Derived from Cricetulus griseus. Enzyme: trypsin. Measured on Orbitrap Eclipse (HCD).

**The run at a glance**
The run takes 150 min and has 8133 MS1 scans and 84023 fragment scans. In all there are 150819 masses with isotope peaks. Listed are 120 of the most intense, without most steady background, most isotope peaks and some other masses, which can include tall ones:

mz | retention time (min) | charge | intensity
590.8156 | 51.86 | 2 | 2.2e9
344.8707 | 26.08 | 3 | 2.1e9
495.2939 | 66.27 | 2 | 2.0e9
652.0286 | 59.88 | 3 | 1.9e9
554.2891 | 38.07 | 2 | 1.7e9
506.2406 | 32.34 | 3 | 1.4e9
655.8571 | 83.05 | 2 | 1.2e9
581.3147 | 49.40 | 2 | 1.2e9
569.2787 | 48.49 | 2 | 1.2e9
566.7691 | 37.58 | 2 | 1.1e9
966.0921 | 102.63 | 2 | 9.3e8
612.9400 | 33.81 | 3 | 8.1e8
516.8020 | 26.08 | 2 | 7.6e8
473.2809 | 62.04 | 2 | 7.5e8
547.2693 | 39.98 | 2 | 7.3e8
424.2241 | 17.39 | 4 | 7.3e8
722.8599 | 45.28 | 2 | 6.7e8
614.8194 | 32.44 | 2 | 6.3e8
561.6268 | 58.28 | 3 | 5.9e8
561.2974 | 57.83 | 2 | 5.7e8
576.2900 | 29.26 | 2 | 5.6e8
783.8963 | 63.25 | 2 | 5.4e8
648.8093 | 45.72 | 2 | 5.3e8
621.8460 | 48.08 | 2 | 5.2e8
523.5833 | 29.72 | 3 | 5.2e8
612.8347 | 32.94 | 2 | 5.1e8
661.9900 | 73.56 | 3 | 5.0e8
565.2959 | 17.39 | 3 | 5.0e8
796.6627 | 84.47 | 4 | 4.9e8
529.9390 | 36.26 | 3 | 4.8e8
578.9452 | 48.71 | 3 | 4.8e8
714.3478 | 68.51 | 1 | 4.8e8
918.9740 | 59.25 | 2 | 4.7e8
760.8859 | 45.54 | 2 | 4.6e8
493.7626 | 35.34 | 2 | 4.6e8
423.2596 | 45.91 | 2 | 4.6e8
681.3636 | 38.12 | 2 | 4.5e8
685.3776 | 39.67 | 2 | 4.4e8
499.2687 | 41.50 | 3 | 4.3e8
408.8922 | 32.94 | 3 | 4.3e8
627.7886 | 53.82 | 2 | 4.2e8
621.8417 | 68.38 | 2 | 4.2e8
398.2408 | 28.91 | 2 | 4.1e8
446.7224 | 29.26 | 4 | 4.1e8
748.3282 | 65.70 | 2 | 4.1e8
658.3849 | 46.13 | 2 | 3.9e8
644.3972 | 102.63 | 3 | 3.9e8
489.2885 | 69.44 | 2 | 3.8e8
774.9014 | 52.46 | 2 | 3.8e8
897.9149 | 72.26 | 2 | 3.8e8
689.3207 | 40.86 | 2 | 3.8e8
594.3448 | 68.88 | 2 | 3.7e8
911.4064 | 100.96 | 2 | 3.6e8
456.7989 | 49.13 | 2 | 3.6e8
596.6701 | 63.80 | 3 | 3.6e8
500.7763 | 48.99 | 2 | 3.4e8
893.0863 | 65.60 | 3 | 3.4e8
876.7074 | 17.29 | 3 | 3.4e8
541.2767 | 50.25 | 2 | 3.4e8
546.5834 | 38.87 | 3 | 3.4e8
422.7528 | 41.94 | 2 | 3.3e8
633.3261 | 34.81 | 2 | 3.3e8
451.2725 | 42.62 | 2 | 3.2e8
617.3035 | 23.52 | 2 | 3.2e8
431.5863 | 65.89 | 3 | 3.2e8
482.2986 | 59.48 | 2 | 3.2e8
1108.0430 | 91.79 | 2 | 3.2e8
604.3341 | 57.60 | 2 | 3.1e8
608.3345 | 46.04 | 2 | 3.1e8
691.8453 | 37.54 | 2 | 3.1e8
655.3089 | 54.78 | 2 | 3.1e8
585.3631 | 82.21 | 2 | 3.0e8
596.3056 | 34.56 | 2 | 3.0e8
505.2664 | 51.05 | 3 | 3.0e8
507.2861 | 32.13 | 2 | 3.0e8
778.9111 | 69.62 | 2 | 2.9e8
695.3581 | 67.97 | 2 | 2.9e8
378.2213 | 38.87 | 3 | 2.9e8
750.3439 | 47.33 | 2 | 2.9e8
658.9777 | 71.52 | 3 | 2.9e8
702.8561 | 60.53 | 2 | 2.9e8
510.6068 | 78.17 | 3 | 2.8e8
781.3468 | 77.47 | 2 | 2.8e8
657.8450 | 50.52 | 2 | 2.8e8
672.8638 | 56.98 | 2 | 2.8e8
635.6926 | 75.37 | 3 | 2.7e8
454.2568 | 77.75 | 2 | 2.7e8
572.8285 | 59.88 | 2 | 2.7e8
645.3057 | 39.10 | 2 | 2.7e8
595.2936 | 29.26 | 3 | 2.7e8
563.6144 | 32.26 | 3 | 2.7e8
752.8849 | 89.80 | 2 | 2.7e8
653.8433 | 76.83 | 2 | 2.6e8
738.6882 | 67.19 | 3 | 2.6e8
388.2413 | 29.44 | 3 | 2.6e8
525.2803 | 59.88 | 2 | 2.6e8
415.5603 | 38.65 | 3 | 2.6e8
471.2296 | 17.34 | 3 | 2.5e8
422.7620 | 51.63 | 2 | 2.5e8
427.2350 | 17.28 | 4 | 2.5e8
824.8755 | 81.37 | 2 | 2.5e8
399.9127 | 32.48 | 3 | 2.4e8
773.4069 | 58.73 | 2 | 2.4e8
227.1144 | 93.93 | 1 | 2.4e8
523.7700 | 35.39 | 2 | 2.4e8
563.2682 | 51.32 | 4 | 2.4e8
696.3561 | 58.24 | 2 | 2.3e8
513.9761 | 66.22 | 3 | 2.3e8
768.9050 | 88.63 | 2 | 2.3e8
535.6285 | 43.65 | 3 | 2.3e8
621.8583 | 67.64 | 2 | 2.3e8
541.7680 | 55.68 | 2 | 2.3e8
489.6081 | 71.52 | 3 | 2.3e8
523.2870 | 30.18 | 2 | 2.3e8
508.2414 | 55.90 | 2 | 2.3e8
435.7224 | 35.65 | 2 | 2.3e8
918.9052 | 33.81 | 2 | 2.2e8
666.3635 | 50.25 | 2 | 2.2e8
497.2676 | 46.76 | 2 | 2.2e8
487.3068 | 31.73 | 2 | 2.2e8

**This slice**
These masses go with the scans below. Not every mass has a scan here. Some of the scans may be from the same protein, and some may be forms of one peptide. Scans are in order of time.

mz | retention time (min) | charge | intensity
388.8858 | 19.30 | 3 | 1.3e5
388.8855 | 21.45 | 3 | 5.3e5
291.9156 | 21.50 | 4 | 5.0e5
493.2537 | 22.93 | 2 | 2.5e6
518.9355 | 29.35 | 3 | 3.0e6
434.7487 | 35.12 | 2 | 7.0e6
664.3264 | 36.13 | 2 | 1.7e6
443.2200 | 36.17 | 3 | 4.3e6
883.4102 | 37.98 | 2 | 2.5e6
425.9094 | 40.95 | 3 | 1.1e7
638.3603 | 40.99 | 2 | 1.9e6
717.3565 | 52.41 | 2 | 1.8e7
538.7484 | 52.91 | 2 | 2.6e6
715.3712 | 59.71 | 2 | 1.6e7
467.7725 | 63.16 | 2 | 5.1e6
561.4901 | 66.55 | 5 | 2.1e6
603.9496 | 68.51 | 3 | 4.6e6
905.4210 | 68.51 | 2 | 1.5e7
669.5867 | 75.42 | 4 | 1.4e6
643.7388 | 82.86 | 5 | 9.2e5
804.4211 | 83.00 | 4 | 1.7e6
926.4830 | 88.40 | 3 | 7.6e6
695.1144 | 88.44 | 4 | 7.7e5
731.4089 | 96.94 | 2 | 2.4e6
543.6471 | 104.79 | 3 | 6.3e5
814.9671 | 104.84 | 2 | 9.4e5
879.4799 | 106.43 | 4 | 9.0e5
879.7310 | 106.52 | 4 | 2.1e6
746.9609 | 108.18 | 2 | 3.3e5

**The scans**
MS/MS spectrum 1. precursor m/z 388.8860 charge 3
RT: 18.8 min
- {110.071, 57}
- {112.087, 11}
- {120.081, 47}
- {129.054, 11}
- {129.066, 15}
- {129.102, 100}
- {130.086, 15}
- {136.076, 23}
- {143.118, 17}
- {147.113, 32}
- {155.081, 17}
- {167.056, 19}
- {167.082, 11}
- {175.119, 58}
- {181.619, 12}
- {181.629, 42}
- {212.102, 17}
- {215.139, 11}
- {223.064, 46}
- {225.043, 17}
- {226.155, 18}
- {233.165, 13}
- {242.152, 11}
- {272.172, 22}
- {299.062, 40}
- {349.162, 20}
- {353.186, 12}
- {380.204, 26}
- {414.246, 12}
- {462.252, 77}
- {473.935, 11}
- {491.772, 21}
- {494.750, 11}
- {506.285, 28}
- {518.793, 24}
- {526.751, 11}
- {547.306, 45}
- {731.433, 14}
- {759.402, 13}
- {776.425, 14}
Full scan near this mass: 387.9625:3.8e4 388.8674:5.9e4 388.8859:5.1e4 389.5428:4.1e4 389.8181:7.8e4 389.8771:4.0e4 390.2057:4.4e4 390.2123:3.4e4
Possible peptides:
1) AGLFPNHRPR: high, 99%
Source protein: Large ribosomal subunit protein mL66 (LOC113832540, A0A9J7EYW3)
Marked peaks:
ion	m/z
imm H	110.07
imm R-NH3	112.09
imm F	120.08
b2+	129.07
y1+	175.12
internal PN	212.10
b3+	242.15
y2+	272.17
internal PNH	349.16
y6-NH3++	380.20
y7++	462.25
y8++	518.79
y9++	547.31
y6-NH3+	759.40
y6+	776.43

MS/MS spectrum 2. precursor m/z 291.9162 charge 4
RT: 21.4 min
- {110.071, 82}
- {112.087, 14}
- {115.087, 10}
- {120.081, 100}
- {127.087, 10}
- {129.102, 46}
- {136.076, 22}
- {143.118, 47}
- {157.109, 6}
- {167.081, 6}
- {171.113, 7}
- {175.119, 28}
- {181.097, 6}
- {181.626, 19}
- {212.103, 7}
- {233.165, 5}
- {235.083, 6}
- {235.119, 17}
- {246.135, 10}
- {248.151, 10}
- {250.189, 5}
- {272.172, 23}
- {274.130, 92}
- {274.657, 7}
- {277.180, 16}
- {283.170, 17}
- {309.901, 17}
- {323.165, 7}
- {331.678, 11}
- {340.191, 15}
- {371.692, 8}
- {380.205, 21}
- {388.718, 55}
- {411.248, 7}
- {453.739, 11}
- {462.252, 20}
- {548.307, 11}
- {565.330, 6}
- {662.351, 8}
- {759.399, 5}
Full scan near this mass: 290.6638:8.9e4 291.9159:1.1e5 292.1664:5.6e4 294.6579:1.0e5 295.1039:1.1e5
The same neutral mass as scan 1, at another charge, but 3 min later. Shared peaks include that scan's y1+, y2+ and y7++.
Possible peptides:
1) AGLFPNHRPR: high, 99%
Source protein: Large ribosomal subunit protein mL66 (LOC113832540, A0A9J7EYW3)
Marked peaks:
ion	m/z
imm H	110.07
imm R-NH3	112.09
imm F	120.08
internal GL-CO	143.12
y1-H2O+	157.11
internal GL	171.11
y1+	175.12
internal PN	212.10
y2+	272.17
y4-NH3++	274.66
y4++	283.17
y5-NH3++	331.68
y5++	340.19
y6-NH3++	380.21
y6++	388.72
y3-NH3+	411.25
y7-NH3++	453.74
y7++	462.25
y4-NH3+	548.31
y4+	565.33
y5-NH3+	662.35
y6-NH3+	759.40

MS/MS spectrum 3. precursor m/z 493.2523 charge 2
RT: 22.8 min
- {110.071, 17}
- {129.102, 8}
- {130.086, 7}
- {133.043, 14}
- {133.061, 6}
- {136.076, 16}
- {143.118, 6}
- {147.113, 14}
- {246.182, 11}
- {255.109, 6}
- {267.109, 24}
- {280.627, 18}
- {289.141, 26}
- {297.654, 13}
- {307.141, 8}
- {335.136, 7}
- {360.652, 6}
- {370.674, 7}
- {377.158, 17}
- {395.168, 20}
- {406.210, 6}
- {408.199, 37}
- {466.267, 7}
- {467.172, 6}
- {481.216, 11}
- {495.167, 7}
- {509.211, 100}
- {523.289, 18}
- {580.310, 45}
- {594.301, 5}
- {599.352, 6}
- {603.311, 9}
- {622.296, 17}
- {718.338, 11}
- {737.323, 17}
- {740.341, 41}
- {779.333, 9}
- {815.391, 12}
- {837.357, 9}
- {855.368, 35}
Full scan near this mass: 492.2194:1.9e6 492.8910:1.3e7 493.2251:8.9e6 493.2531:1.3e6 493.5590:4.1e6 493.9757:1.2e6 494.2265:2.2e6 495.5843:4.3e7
Possible peptides:
1) VAPDAVEER: fairly high, 90%
Source protein: NOP9 nucleolar protein (Nop9, A0A8C2MLV3)
Marked peaks:
ion	m/z
a2+	143.12
y7++	408.20
y5+	603.31
y6+	718.34
y7+	815.39
Probable second peptide in the scan: HEQNIDC(cam)GGGYVK (3+, m/z 492.89): y1+ 147.11, y2+ 246.18, b2+ 267.11, b3+ 395.17, y4+ 466.27, b4+ 509.21, y5+ 523.29, y6+ 580.31, b5+ 622.30, b6+ 737.32, y7+ 740.34, y8+ 855.37

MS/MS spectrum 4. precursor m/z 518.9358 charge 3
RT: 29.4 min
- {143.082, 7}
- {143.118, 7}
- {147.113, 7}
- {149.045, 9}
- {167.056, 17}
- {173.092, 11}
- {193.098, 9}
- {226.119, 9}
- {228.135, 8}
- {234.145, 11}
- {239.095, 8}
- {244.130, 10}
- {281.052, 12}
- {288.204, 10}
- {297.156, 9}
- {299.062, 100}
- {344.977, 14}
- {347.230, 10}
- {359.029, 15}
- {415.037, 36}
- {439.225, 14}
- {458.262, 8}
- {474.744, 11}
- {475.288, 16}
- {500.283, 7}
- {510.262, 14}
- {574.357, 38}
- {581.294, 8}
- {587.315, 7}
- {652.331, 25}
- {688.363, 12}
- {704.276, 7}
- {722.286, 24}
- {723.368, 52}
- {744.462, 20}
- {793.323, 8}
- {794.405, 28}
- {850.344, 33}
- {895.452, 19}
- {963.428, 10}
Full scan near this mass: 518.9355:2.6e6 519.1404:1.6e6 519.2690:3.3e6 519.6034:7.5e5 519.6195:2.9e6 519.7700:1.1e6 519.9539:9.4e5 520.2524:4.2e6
Possible peptides:
1) EAGNHSSGAGLVQISK: fairly high, 90%
Source protein: Cation-dependent mannose-6-phosphate receptor (M6pr, A0A8C2MCD2)
Marked peaks:
ion	m/z
y1+	147.11
a2+	173.09
y2+	234.15
y3+	347.23
y4-NH3+	458.26
y4+	475.29
y5+	574.36
b8-H2O+	722.29
y7+	744.46
b9-H2O+	793.32
b10-H2O+	850.34
b11-H2O+	963.43
Probable second peptide in the scan: AATAAADFTAK (2+, m/z 519.27): b2+ 143.08, b3+ 244.13, y5+ 581.29, y6+ 652.33, y7+ 723.37, y8+ 794.41, y9+ 895.45

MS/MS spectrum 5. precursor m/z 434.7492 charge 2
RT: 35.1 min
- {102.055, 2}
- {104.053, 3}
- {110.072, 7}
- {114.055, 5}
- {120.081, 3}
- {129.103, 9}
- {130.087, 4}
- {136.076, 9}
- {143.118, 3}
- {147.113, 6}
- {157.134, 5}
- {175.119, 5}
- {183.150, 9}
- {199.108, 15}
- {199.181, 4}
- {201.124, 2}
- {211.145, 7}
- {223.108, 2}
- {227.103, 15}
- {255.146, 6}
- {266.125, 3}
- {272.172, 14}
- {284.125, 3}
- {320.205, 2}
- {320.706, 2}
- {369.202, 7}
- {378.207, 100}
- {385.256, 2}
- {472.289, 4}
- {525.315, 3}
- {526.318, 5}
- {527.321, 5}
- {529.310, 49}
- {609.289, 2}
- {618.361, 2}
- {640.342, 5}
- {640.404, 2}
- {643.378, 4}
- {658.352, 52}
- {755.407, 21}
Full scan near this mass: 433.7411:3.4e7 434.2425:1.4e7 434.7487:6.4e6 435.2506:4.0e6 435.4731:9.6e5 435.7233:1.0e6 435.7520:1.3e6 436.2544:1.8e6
Possible peptides:
1) LPEGSLPR: high, 99%
Source protein: Large ribosomal subunit protein mL66 (LOC113832540, A0A9J7EYW3)
Marked peaks:
ion	m/z
imm E	102.06
y1+	175.12
a2+	183.15
internal PE-CO	199.11
internal SL	201.12
b2+	211.15
internal PE	227.10
y2-NH3+	255.15
y2+	272.17
internal PEG	284.13
y7-H2O++	369.20
y7++	378.21
y3+	385.26
y4+	472.29
y5+	529.31
y6-H2O+	640.34
y6+	658.35
y7+	755.41

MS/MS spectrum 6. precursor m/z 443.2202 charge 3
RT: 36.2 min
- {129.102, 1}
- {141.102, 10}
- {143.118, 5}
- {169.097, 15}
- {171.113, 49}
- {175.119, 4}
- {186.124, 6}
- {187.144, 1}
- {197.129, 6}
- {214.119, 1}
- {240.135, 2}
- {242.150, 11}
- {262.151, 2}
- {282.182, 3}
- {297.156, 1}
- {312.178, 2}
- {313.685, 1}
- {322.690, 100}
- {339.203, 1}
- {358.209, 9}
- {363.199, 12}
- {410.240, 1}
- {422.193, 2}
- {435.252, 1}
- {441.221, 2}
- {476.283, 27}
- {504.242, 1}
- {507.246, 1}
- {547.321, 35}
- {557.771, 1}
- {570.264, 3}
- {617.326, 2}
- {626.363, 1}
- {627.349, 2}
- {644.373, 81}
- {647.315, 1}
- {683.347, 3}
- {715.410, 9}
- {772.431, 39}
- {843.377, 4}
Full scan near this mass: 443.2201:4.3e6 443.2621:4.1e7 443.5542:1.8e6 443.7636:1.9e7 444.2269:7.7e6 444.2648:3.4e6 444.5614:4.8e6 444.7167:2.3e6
Possible peptides:
1) NVTGLC(cam)LEEHR: fairly high, 90%
Source protein: Large ribosomal subunit protein mL66 (LOC113832540, A0A9J7EYW3)
Marked peaks:
ion	m/z
y1+	175.12
a2+	186.12
b2+	214.12
b3-H2O+	297.16
y2+	312.18
y6++	422.19
y3+	441.22
y8++	507.25
y9++	557.77
y4+	570.26
y5+	683.35
y6+	843.38
Probable second peptide in the scan: LGAPALTSR (2+, m/z 443.26): b2+ 171.11, b3+ 242.15, y2+ 262.15, b4+ 339.20, y3+ 363.20, b5+ 410.24, y4+ 476.28, y5+ 547.32, y6+ 644.37, y7+ 715.41, y8+ 772.43

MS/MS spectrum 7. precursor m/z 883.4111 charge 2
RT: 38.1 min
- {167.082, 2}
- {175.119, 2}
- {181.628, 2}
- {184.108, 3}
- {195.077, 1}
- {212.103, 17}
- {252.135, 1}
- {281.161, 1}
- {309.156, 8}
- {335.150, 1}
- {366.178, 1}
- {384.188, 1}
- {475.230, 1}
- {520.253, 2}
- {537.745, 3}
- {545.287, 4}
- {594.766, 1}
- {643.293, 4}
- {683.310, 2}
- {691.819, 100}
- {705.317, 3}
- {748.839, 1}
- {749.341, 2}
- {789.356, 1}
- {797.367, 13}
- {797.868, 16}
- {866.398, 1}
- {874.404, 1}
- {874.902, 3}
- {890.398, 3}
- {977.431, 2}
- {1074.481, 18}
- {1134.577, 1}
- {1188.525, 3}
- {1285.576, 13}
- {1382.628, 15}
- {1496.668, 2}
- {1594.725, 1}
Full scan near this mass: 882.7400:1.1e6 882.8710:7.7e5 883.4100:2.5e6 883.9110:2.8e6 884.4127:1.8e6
Possible peptides:
1) ATPNPPNPSGQC(cam)PIC(cam)R: high, 99%
Source protein: Large ribosomal subunit protein mL66 (LOC113832540, A0A9J7EYW3)
Marked peaks:
ion	m/z
y1+	175.12
internal PN-CO	184.11
internal PN	212.10
b3-H2O+	252.14
internal PNP	309.16
y2+	335.15
b4-H2O+	366.18
b4+	384.19
internal PNPPN	520.25
y9++	537.75
y4+	545.29
y10++	594.77
y11++	643.29
y12-NH3++	683.31
y12++	691.82
y5+	705.32
y13++	748.84
y13++ isotope	749.34
y14++	797.37
y14++ isotope	797.87
precursor-H2O++	874.40
precursor-NH3++	874.90
y7+	890.40
y8+	977.43
y9+	1074.48
y10+	1188.53
y11+	1285.58
y12+	1382.63
y13+	1496.67

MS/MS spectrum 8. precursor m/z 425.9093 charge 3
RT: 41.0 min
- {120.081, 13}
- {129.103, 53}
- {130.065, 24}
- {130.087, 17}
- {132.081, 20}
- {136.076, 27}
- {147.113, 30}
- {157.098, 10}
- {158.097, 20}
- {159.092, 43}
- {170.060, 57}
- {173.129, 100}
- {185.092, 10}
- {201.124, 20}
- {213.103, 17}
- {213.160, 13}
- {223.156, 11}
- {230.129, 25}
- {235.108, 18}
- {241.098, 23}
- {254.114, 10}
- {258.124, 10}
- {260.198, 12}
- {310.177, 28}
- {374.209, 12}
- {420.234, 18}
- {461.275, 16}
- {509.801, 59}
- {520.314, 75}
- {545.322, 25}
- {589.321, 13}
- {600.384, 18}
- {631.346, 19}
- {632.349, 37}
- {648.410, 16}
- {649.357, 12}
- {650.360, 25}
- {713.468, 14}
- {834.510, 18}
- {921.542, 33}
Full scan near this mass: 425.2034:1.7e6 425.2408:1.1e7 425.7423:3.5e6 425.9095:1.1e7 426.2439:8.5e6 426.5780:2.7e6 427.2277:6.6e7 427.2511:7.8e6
Possible peptides:
1) WAPSSVKPIYK: high, 99%
Source protein: Large ribosomal subunit protein mL66 (LOC113832540, A0A9J7EYW3)
Marked peaks:
ion	m/z
y1-H2O+	129.10
y1-NH3+	130.09
imm Y	136.08
y1+	147.11
internal PS-CO	157.10
imm W	159.09
internal PS	185.09
a2+	230.13
b2+	258.12
y2+	310.18
internal PIY	374.21
precursor-NH3+++	420.23
y8++	461.28
y9++	509.80
y4+	520.31
y10++	545.32
y5+	648.41
y7+	834.51
y8+	921.54

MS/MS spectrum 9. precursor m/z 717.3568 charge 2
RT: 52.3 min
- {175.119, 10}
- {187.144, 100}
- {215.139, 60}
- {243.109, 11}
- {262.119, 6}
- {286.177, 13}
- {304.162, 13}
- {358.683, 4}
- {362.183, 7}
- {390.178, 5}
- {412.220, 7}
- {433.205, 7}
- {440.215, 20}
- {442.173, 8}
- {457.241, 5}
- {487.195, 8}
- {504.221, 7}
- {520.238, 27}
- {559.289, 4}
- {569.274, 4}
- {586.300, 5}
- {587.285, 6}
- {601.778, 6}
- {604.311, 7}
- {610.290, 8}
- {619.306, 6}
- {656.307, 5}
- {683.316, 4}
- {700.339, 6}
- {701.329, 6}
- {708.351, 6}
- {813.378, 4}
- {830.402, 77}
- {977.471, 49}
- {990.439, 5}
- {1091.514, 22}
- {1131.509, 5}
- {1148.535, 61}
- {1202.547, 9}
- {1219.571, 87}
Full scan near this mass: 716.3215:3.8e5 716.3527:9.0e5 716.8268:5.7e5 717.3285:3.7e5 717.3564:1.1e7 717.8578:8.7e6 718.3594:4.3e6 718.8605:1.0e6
Possible peptides:
1) TLAGNFNPVSEER: high, 99%
Source protein: Cation-dependent mannose-6-phosphate receptor (M6pr, A0A8C2MCD2)
Marked peaks:
ion	m/z
y1+	175.12
a2+	187.14
b2+	215.14
internal AGN	243.11
internal NF	262.12
b3+	286.18
y2+	304.16
y6++	358.68
internal AGNF	390.18
y3+	433.21
b5-NH3+	440.22
b5+	457.24
y4+	520.24
b6-H2O+	586.30
b6-NH3+	587.29
y11-NH3++	601.78
b6+	604.31
y11++	610.29
y5+	619.31
b7-H2O+	700.34
b7-NH3+	701.33
precursor-H2O++	708.35
y7-NH3+	813.38
y7+	830.40
y8+	977.47
y9+	1091.51
y10-NH3+	1131.51
y10+	1148.54
y11-NH3+	1202.55
y11+	1219.57

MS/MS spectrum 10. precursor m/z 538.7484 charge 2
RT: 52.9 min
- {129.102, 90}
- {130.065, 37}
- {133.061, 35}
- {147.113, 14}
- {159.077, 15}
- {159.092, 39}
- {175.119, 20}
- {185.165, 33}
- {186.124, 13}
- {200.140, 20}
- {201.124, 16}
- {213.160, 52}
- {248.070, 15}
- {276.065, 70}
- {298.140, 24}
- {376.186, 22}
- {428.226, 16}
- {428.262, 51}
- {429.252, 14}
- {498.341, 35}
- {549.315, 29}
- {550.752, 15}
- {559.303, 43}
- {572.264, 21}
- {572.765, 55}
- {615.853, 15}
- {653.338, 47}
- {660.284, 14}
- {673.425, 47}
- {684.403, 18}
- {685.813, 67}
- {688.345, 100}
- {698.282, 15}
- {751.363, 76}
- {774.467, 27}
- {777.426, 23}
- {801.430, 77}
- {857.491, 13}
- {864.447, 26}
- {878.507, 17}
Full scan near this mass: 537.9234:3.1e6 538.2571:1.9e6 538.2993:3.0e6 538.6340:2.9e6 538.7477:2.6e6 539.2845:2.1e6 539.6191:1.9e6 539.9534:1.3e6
Possible peptides:
1) DC(cam)IEMPGVR: high, 99%
Source protein: Lectin, mannose-binding 2-like (Lman2l, A0A8C2QPB3)
Marked peaks:
ion	m/z
y1+	175.12
a2+	248.07
b2+	276.07
y4+	428.26
y5+	559.30
y6+	688.35
y7+	801.43

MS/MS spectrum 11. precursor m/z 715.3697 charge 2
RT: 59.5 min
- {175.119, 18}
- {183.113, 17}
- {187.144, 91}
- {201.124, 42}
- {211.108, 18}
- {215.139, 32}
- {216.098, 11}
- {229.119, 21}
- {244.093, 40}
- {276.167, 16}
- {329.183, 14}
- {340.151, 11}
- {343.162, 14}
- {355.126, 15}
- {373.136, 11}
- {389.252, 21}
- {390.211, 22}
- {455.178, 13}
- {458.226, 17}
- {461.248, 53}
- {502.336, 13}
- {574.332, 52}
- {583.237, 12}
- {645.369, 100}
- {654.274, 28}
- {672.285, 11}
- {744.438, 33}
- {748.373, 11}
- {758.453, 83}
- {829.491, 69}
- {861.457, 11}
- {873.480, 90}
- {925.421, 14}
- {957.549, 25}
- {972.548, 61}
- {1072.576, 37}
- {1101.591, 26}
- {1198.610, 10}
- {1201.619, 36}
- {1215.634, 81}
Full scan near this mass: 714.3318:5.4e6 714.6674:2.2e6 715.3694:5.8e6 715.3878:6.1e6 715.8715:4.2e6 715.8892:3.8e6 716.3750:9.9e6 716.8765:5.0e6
Possible peptides:
1) EVEDQALALATNR: high, 99%
Source protein: NOP9 nucleolar protein (Nop9, A0A8C2MLV3)
Marked peaks:
ion	m/z
y1+	175.12
a2+	201.12
b2-H2O+	211.11
internal TN	216.10
b2+	229.12
internal DQ	244.09
b3-H2O+	340.15
internal EDQ-H2O	355.13
internal EDQ	373.14
y3+	390.21
b4-H2O+	455.18
y4+	461.25
y5+	574.33
b5-H2O+	583.24
y6+	645.37
b6-H2O+	654.27
b6+	672.29
y7+	758.45
y8+	829.49
y9+	957.55
y10+	1072.58
y11+	1201.62

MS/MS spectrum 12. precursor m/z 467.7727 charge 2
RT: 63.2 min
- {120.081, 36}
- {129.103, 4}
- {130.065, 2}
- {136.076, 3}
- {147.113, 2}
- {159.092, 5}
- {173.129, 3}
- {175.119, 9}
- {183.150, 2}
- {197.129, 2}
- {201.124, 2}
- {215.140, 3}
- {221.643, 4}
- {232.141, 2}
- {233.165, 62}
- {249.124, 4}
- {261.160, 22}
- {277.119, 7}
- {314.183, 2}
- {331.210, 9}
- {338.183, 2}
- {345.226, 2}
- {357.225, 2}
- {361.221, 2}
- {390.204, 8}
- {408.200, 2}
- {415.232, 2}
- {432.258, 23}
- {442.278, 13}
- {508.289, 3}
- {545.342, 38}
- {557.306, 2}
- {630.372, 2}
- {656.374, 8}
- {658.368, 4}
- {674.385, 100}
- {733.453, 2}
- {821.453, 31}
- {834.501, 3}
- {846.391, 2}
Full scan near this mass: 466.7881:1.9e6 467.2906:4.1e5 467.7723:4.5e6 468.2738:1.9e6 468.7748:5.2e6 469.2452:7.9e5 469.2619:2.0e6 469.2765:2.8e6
Possible peptides:
1) LFELTGVR: high, 99%
Source protein: Lectin, mannose-binding 2-like (Lman2l, A0A8C2QPB3)
Marked peaks:
ion	m/z
imm F	120.08
y1+	175.12
internal LT-H2O	197.13
internal LT	215.14
a2+	233.17
internal FE-CO	249.12
b2+	261.16
internal FE	277.12
y3-NH3+	314.18
y3+	331.21
b3+	390.20
y4-NH3+	415.23
y4+	432.26
y5+	545.34
y6-H2O+	656.37
y6+	674.39
y7+	821.45

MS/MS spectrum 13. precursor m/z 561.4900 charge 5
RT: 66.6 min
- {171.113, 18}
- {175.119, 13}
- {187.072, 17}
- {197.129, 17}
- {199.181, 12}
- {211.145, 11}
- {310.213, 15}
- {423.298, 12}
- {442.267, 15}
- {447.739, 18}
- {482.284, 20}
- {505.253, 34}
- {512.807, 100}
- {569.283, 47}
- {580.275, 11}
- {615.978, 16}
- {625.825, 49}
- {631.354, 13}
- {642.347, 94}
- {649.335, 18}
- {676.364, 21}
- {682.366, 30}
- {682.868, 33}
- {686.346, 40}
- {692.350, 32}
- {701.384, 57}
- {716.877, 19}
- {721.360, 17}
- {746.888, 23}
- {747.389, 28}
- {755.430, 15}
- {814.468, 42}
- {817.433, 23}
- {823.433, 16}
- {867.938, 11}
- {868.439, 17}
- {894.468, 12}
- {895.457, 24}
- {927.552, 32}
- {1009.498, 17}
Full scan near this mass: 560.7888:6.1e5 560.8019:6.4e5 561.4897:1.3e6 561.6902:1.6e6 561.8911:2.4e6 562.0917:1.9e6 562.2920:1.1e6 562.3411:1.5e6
Possible peptides:
1) KEIAAELGEQNQELIQDAFGHHVAR: high, 99%
Source protein: NOP9 nucleolar protein (Nop9, A0A8C2MLV3)
Marked peaks:
ion	m/z
internal LG	171.11
y1+	175.12
internal GE	187.07
b4+	442.27
y8++	447.74
y4+	482.28
y9++	505.25
y10++	569.28
y11++	625.83
b6+	642.35
y6+	676.36
y12++	682.37
y12++ isotope	682.87
y19+++	721.36
y13++	746.89
y13++ isotope	747.39
b7+	755.43
y7+	823.43
y15++	867.94
y15++ isotope	868.44
y8+	894.47
y9+	1009.50

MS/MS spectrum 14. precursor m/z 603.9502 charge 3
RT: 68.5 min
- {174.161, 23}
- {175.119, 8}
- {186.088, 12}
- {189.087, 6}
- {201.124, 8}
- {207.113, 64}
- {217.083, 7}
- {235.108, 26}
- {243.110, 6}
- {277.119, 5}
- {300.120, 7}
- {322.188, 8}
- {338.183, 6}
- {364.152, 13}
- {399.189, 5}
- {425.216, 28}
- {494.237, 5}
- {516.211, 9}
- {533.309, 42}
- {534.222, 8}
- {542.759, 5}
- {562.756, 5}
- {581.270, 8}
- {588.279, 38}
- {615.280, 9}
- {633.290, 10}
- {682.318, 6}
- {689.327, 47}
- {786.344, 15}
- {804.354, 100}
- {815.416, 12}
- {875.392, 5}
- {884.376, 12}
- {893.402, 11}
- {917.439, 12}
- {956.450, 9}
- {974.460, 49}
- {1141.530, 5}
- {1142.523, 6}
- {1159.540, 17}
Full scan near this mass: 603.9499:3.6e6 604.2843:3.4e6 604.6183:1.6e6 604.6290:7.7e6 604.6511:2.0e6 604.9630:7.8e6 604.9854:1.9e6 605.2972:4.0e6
Possible peptides:
1) SFESTVGQGLDTYSYR: high, 99%
Source protein: Cation-dependent mannose-6-phosphate receptor (M6pr, A0A8C2MCD2)
Marked peaks:
ion	m/z
y1+	175.12
internal GQ	186.09
internal ST	189.09
internal TV	201.12
a2+	207.11
b2+	235.11
internal GQG	243.11
internal FE	277.12
y2+	338.18
b3+	364.15
y3+	425.22
b5-H2O+	534.22
y9-H2O++	542.76
y4+	588.28
b6-H2O+	633.29
y5+	689.33
y6-H2O+	786.34
y6+	804.35
b9-H2O+	875.39
b9+	893.40
y7+	917.44
y8-H2O+	956.45
y8+	974.46
y10-H2O+	1141.53
y10-NH3+	1142.52
y10+	1159.54
Probable second peptide in the scan: TDLEKDIISDTSGDFR (3+, m/z 604.63): b2+ 217.08, y2+ 322.19, y4+ 494.24, y5+ 581.27, y6+ 682.32, b7+ 815.42, y8+ 884.38

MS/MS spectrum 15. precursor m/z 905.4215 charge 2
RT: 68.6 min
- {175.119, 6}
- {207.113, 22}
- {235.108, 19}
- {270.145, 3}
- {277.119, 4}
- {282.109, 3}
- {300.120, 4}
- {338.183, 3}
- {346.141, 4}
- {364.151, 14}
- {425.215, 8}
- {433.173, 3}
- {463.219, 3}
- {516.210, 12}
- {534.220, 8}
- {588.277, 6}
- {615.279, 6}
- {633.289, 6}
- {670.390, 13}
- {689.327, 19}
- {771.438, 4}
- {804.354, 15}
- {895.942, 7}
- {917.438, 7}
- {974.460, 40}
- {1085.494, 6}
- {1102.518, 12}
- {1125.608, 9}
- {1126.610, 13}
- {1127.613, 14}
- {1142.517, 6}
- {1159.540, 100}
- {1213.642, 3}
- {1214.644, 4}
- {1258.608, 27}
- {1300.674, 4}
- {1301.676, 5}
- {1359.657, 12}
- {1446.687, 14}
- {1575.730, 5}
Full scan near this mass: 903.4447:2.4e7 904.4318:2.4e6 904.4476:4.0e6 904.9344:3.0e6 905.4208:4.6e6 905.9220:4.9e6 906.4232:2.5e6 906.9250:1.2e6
The same neutral mass as scan 14, at another charge and at about the same time. Recurring here: that scan's y2+, y3+, y4+, y5+, y6+, y7+, y8+ and y10+.
Possible peptides:
1) SFESTVGQGLDTYSYR: high, 99%
Source protein: Cation-dependent mannose-6-phosphate receptor (M6pr, A0A8C2MCD2)
Marked peaks:
ion	m/z
y1+	175.12
a2+	207.11
b2+	235.11
internal FE	277.12
y2+	338.18
b3-H2O+	346.14
b3+	364.15
y3+	425.22
b4-H2O+	433.17
b5-H2O+	534.22
y4+	588.28
b6-H2O+	633.29
y5+	689.33
y6+	804.35
y7+	917.44
y8+	974.46
y9-NH3+	1085.49
y9+	1102.52
y10-NH3+	1142.52
y10+	1159.54
y11+	1258.61
y12+	1359.66
y13+	1446.69
y14+	1575.73

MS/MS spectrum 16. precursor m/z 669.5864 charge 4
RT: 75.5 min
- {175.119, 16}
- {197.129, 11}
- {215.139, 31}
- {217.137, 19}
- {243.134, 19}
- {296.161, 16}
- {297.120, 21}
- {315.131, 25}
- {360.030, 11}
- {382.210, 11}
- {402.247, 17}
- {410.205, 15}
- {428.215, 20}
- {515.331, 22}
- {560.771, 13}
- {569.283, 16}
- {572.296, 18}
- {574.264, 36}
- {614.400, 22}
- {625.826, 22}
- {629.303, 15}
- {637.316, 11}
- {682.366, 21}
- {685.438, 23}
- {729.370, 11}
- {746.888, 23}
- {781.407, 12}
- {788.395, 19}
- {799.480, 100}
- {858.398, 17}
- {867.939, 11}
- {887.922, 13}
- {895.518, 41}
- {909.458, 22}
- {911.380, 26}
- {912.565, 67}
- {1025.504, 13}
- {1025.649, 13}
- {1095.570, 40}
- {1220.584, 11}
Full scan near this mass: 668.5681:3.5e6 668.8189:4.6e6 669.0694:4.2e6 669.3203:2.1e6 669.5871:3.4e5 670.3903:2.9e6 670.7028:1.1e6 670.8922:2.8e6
Against scan 13, the neutral mass is about 128.10 Da lighter. The peaks in common include that scan's y1+, y10++, y11++, y12++, y13++ and y15++.
Possible peptides:
1) EIAAELGEQNQELIQDAFGHHVAR: fairly high, 90%
Source protein: NOP9 nucleolar protein (Nop9, A0A8C2MLV3)
Marked peaks:
ion	m/z
y1+	175.12
a2+	215.14
b2+	243.13
b3-H2O+	296.16
y10-NH3++	560.77
y10++	569.28
y11++	625.83
y12++	682.37
y13++	746.89
y15++	867.94
Probable second peptide in the scan: EANLLNAVIVQR (2+, m/z 670.39): b3+ 315.13, y3+ 402.25, b4+ 428.22, y4+ 515.33, y5+ 614.40, y6+ 685.44, y7+ 799.48, y8+ 912.57, y9+ 1025.65

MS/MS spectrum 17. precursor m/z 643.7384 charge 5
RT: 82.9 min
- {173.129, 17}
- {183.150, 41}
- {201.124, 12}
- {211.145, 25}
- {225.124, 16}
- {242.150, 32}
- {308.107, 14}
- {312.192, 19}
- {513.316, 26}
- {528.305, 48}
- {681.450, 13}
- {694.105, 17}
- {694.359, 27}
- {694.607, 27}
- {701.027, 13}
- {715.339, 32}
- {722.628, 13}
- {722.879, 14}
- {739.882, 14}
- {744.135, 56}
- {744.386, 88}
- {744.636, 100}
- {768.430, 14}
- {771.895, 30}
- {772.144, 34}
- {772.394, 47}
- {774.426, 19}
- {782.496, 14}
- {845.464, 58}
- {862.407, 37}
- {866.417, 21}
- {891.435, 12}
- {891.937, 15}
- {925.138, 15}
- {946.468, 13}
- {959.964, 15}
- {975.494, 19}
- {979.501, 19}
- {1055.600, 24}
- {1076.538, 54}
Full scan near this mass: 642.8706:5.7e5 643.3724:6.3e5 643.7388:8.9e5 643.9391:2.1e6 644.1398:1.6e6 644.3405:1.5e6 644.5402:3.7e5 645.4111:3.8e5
Possible peptides:
1) LQSLFEDHFQGQLHSLAAHPIANFPLQR: fairly high, 90%
Source protein: NOP9 nucleolar protein (Nop9, A0A8C2MLV3)
Marked peaks:
ion	m/z
b2-NH3+	225.12
b2+	242.15
y4+	513.32
y9++	528.31
y6+	774.43
y7+	845.46
y24+++	925.14
y9+	1055.60

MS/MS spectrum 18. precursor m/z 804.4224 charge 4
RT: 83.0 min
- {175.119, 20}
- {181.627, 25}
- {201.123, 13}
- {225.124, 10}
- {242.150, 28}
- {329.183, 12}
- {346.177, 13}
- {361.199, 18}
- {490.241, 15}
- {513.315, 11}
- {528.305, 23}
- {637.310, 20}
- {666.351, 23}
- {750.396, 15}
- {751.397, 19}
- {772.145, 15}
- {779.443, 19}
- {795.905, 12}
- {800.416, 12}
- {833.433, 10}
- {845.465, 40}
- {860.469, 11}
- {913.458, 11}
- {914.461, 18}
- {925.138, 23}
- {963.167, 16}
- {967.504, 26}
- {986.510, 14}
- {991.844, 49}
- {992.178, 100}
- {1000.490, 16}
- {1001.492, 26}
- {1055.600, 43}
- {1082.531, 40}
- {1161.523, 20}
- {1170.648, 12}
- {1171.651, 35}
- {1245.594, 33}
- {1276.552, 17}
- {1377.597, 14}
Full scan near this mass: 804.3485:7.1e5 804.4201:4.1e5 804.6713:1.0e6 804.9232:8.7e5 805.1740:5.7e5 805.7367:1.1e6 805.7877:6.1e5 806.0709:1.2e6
The same neutral mass as scan 17, at another charge and at about the same time. Shared peaks include scan 17's b2+, y4+, y7+, y9+, y9++ and y24+++.
Possible peptides:
1) LQSLFEDHFQGQLHSLAAHPIANFPLQR: fairly high, 90%
Source protein: NOP9 nucleolar protein (Nop9, A0A8C2MLV3)
Marked peaks:
ion	m/z
y1+	175.12
b2-NH3+	225.12
b2+	242.15
b3+	329.18
y4+	513.32
y9++	528.31
y7+	845.47
y24+++	925.14
y26+++	991.84
y26+++ isotope	992.18
y9+	1055.60
b10+	1245.59
Probable second peptide in the scan: ETTDC(cam)SYLFEWR (2+, m/z 803.85): y2+ 361.20, y3+ 490.24, y4+ 637.31, y5+ 750.40, y6+ 913.46, y7+ 1000.49

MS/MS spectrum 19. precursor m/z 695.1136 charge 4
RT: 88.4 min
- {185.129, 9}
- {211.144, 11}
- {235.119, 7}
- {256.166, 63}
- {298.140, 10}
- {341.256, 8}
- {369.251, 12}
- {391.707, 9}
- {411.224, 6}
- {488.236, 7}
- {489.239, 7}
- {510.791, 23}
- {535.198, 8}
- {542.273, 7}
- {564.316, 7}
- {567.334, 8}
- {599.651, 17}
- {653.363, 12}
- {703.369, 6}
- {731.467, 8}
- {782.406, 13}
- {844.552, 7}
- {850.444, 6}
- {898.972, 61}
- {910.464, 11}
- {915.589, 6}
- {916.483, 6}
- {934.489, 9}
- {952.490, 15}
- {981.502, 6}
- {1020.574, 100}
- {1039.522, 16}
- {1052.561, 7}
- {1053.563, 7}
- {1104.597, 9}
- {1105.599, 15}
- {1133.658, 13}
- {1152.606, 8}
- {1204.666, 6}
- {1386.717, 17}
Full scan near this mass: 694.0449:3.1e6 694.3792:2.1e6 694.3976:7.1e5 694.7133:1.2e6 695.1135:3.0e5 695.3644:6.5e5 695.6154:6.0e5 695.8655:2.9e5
Possible peptides:
1) LPAAAASAEQAPEALPHLSPEALGYFR: fairly high, 90%
Source protein: NOP9 nucleolar protein (Nop9, A0A8C2MLV3)
Marked peaks:
ion	m/z
b2+	211.14
internal APE	298.14
internal PEAL	411.22
y4+	542.27
b7-H2O+	564.32
y16+++	599.65
b8+	653.36
b9+	782.41
y15++	850.44
y16++	898.97
b10+	910.46
y17++	934.49
y8+	952.49
b11+	981.50
y9+	1039.52
y10+	1152.61
y12+	1386.72
Probable second peptide in the scan: AAILPTSIFLTNK (2+, m/z 694.91): b3+ 256.17, b4+ 369.25, y9+ 1020.57, y10+ 1133.66

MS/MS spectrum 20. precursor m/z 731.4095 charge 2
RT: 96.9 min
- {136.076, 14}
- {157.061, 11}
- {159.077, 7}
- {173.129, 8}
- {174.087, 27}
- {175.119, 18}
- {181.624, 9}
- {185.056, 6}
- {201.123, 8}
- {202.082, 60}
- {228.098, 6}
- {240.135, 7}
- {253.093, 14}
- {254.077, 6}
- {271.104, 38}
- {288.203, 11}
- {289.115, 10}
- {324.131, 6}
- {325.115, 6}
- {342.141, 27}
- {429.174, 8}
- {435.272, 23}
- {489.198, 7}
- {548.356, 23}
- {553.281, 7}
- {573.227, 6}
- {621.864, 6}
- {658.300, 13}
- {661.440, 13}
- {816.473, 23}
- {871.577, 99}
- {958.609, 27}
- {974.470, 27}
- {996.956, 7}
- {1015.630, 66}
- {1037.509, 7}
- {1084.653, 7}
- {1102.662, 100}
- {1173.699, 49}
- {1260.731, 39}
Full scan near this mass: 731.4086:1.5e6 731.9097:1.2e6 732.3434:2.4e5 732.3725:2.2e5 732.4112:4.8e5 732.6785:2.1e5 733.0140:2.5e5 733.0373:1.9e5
Possible peptides:
1) NSSASGSPLLLFLR: high, 99%
Source protein: NOP9 nucleolar protein (Nop9, A0A8C2MLV3)
Marked peaks:
ion	m/z
internal SA	159.08
a2+	174.09
y1+	175.12
b2-NH3+	185.06
b2+	202.08
b3-H2O+	271.10
y2+	288.20
b3+	289.12
b4-H2O+	342.14
b5-H2O+	429.17
y3+	435.27
y4+	548.36
b7-H2O+	573.23
y12-H2O++	621.86
y5+	661.44
y7+	871.58
y8+	958.61
y9+	1015.63
y10-H2O+	1084.65
y10+	1102.66
y11+	1173.70
y12+	1260.73

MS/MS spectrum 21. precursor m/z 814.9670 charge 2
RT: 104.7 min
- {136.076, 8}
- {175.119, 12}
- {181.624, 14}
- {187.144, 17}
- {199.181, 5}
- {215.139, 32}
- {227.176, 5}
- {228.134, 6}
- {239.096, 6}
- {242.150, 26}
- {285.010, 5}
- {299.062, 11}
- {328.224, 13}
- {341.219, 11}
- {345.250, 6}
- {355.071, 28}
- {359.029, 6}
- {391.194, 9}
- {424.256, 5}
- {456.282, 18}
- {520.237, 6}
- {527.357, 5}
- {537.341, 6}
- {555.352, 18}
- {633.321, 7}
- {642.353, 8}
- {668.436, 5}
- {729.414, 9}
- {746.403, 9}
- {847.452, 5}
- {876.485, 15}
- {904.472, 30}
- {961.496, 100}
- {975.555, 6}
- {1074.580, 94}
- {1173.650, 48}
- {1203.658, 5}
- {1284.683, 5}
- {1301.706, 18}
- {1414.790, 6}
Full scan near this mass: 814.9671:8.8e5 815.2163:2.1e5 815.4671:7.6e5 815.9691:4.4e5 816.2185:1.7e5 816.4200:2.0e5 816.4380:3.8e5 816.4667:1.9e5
Possible peptides:
1) TLLQVLGGTLLESER: high, 99%
Source protein: NOP9 nucleolar protein (Nop9, A0A8C2MLV3)
Marked peaks:
ion	m/z
y1+	175.12
a2+	187.14
internal LL-CO	199.18
b2+	215.14
internal LL	227.18
internal QV	228.13
internal LQ	242.15
b3+	328.22
internal LQV	341.22
y3+	391.19
b4+	456.28
y4+	520.24
a5+	527.36
b5-H2O+	537.34
b5+	555.35
y5+	633.32
y12-H2O++	642.35
b6+	668.44
y6+	746.40
y7+	847.45
y8+	904.47
y9+	961.50
y10+	1074.58
y11+	1173.65
y12-NH3+	1284.68
y12+	1301.71
y13+	1414.79

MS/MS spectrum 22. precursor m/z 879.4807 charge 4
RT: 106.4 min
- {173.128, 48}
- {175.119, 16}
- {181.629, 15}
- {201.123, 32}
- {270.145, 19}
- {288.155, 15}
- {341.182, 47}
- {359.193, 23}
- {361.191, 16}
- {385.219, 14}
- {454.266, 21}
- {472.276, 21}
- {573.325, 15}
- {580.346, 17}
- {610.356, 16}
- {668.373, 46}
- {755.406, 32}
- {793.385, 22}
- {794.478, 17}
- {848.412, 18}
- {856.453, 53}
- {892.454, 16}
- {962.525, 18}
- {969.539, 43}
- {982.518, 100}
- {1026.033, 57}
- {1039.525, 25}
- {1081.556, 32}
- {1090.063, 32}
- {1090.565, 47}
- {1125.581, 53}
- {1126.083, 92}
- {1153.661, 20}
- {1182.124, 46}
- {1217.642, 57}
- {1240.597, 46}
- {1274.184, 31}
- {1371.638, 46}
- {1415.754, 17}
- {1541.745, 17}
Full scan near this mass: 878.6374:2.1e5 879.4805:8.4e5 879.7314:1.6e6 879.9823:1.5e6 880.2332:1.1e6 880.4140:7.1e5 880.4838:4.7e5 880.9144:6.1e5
Possible peptides:
1) SLSALTGPQLLALAQSPAGSHVFDAILTSPSVTHK: high, 99%
Source protein: NOP9 nucleolar protein (Nop9, A0A8C2MLV3)
Marked peaks:
ion	m/z
a2+	173.13
b2+	201.12
b3-H2O+	270.15
b3+	288.16
b4-H2O+	341.18
b4+	359.19
y3+	385.22
b5-H2O+	454.27
b5+	472.28
b6+	573.33
y6+	668.37
y7+	755.41
y8+	856.45
y28+++	962.53
y9+	969.54
y19++	982.52
y20++	1026.03
y21-NH3++	1081.56
y21++	1090.06
y21++ isotope	1090.57
y22++	1125.58
y22++ isotope	1126.08
y11+	1153.66
y23++	1182.12
y24++	1217.64
y25++	1274.18
y13+	1415.75

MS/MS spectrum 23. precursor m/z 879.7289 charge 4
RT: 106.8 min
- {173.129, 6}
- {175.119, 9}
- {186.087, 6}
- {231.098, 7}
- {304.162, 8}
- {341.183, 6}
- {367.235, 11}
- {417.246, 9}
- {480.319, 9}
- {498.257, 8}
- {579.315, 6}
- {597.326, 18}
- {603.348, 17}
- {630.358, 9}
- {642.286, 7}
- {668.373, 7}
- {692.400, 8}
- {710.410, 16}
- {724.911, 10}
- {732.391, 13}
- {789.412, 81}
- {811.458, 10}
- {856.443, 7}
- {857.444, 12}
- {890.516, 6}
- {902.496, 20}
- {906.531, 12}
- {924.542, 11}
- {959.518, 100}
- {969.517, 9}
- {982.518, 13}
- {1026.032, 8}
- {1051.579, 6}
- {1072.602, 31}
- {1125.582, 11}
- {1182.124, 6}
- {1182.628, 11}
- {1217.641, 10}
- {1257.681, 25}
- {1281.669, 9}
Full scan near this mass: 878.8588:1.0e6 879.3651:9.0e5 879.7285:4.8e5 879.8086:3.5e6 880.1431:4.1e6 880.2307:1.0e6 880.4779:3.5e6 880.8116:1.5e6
Possible peptides:
1) SLSALTGPQLLALAQSPAGSHVFDAILTSPSVTHK selected as M+1: low, 50%
2) SLSALTGPQ(deam)LLALAQSPAGSHVFDAILTSPSVTHK: very low, 35%
3) other: very low, 15%
A deamidated peptide is hard to tell from a heavier isotope of the unmodified one.
Source protein: NOP9 nucleolar protein (Nop9, A0A8C2MLV3)
Marked peaks for the first candidate:
ion	m/z
a2+	173.13
b4-H2O+	341.18
y6+	668.37
y19++	982.52
y20++	1026.03
y22++	1125.58
y23++	1182.12
y23++ isotope	1182.63
y24++	1217.64

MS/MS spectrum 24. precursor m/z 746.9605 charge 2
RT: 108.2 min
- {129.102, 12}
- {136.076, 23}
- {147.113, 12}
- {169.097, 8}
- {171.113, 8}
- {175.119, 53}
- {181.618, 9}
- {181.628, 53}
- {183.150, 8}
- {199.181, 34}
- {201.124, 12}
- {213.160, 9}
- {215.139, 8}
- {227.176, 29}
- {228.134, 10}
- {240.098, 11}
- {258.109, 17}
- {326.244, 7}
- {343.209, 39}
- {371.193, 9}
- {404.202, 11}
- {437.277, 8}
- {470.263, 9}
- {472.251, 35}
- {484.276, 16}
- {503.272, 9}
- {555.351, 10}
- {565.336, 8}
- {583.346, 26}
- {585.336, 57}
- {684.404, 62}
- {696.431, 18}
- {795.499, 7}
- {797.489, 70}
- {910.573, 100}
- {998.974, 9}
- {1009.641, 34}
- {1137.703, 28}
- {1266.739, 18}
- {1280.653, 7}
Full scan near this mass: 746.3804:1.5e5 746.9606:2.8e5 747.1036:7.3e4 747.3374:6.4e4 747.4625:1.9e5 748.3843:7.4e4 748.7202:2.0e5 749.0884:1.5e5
Possible peptides:
1) LLEQVLLVLEPAR: high, 99%
Source protein: NOP9 nucleolar protein (Nop9, A0A8C2MLV3)
Marked peaks:
ion	m/z
internal PA	169.10
y1+	175.12
a2+	199.18
internal VL	213.16
b2+	227.18
internal QV	228.13
internal EQ-H2O	240.10
internal EQ	258.11
internal VLL	326.24
y3+	343.21
internal LEQ	371.19
internal LEQV	470.26
y4+	472.25
b4+	484.28
a5+	555.35
b5-H2O+	565.34
b5+	583.35
y5+	585.34
y6+	684.40
b6+	696.43
y7+	797.49
y8+	910.57
y9+	1009.64
y10+	1137.70
y11+	1266.74

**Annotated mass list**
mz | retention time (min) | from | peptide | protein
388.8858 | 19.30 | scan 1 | AGLFPNHRPR | Large ribosomal subunit protein mL66 (A0A9J7EYW3)
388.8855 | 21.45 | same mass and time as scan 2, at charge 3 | AGLFPNHRPR | Large ribosomal subunit protein mL66 (A0A9J7EYW3)
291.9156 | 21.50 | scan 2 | AGLFPNHRPR | Large ribosomal subunit protein mL66 (A0A9J7EYW3)
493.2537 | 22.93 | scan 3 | VAPDAVEER | Nop9
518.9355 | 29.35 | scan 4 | EAGNHSSGAGLVQISK | M6pr
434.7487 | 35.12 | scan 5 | LPEGSLPR | Large ribosomal subunit protein mL66 (A0A9J7EYW3)
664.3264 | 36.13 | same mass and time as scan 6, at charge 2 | NVTGLC(cam)LEEHR | Large ribosomal subunit protein mL66 (A0A9J7EYW3)
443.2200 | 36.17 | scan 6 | NVTGLC(cam)LEEHR | Large ribosomal subunit protein mL66 (A0A9J7EYW3)
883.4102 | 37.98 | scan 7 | ATPNPPNPSGQC(cam)PIC(cam)R | Large ribosomal subunit protein mL66 (A0A9J7EYW3)
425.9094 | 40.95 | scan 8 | WAPSSVKPIYK | Large ribosomal subunit protein mL66 (A0A9J7EYW3)
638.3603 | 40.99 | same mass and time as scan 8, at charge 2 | WAPSSVKPIYK | Large ribosomal subunit protein mL66 (A0A9J7EYW3)
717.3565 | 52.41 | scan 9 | TLAGNFNPVSEER | M6pr
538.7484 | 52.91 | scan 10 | DC(cam)IEMPGVR | Lman2l
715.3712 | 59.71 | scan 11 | EVEDQALALATNR | Nop9
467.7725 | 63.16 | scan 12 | LFELTGVR | Lman2l
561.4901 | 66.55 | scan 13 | KEIAAELGEQNQELIQDAFGHHVAR | Nop9
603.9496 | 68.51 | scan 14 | SFESTVGQGLDTYSYR | M6pr
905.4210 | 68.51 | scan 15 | SFESTVGQGLDTYSYR | M6pr
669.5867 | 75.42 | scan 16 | EIAAELGEQNQELIQDAFGHHVAR | Nop9
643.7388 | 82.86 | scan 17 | LQSLFEDHFQGQLHSLAAHPIANFPLQR | Nop9
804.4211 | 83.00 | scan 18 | LQSLFEDHFQGQLHSLAAHPIANFPLQR | Nop9
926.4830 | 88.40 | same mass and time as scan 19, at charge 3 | LPAAAASAEQAPEALPHLSPEALGYFR | Nop9
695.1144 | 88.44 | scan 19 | LPAAAASAEQAPEALPHLSPEALGYFR | Nop9
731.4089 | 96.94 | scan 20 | NSSASGSPLLLFLR | Nop9
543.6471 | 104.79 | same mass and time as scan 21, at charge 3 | TLLQVLGGTLLESER | Nop9
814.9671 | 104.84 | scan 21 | TLLQVLGGTLLESER | Nop9
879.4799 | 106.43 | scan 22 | SLSALTGPQLLALAQSPAGSHVFDAILTSPSVTHK | Nop9
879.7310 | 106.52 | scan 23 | SLSALTGPQLLALAQSPAGSHVFDAILTSPSVTHK selected as M+1 (uncertain) | Nop9
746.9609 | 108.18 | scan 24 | LLEQVLLVLEPAR | Nop9

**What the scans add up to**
- Scans 1, 2, 5, 6, 7 and 8: 5 peptides of Large ribosomal subunit protein mL66 (LOC113832540, A0A9J7EYW3). These scans cover residues 59-74, 103-113, 125-142 and 154-164 of its 196 residues.
- Scans 3, 11, 13, 16, 17, 18, 19, 20, 21, 22, 23 and 24: 10 peptides of NOP9 nucleolar protein (Nop9, A0A8C2MLV3). These scans cover residues 41-67, 75-83, 93-105, 215-229, 317-330, 337-377, 511-545 and 584-608 of its 642 residues.
- Scans 4, 9, 14 and 15: 3 peptides of Cation-dependent mannose-6-phosphate receptor (M6pr, A0A8C2MCD2). These scans cover residues 60-75, 81-96 and 150-162 of its 278 residues.
- Scans 10 and 12: 2 peptides of Lectin, mannose-binding 2-like (Lman2l, A0A8C2QPB3). These scans cover residues 246-254 and 281-288 of its 358 residues.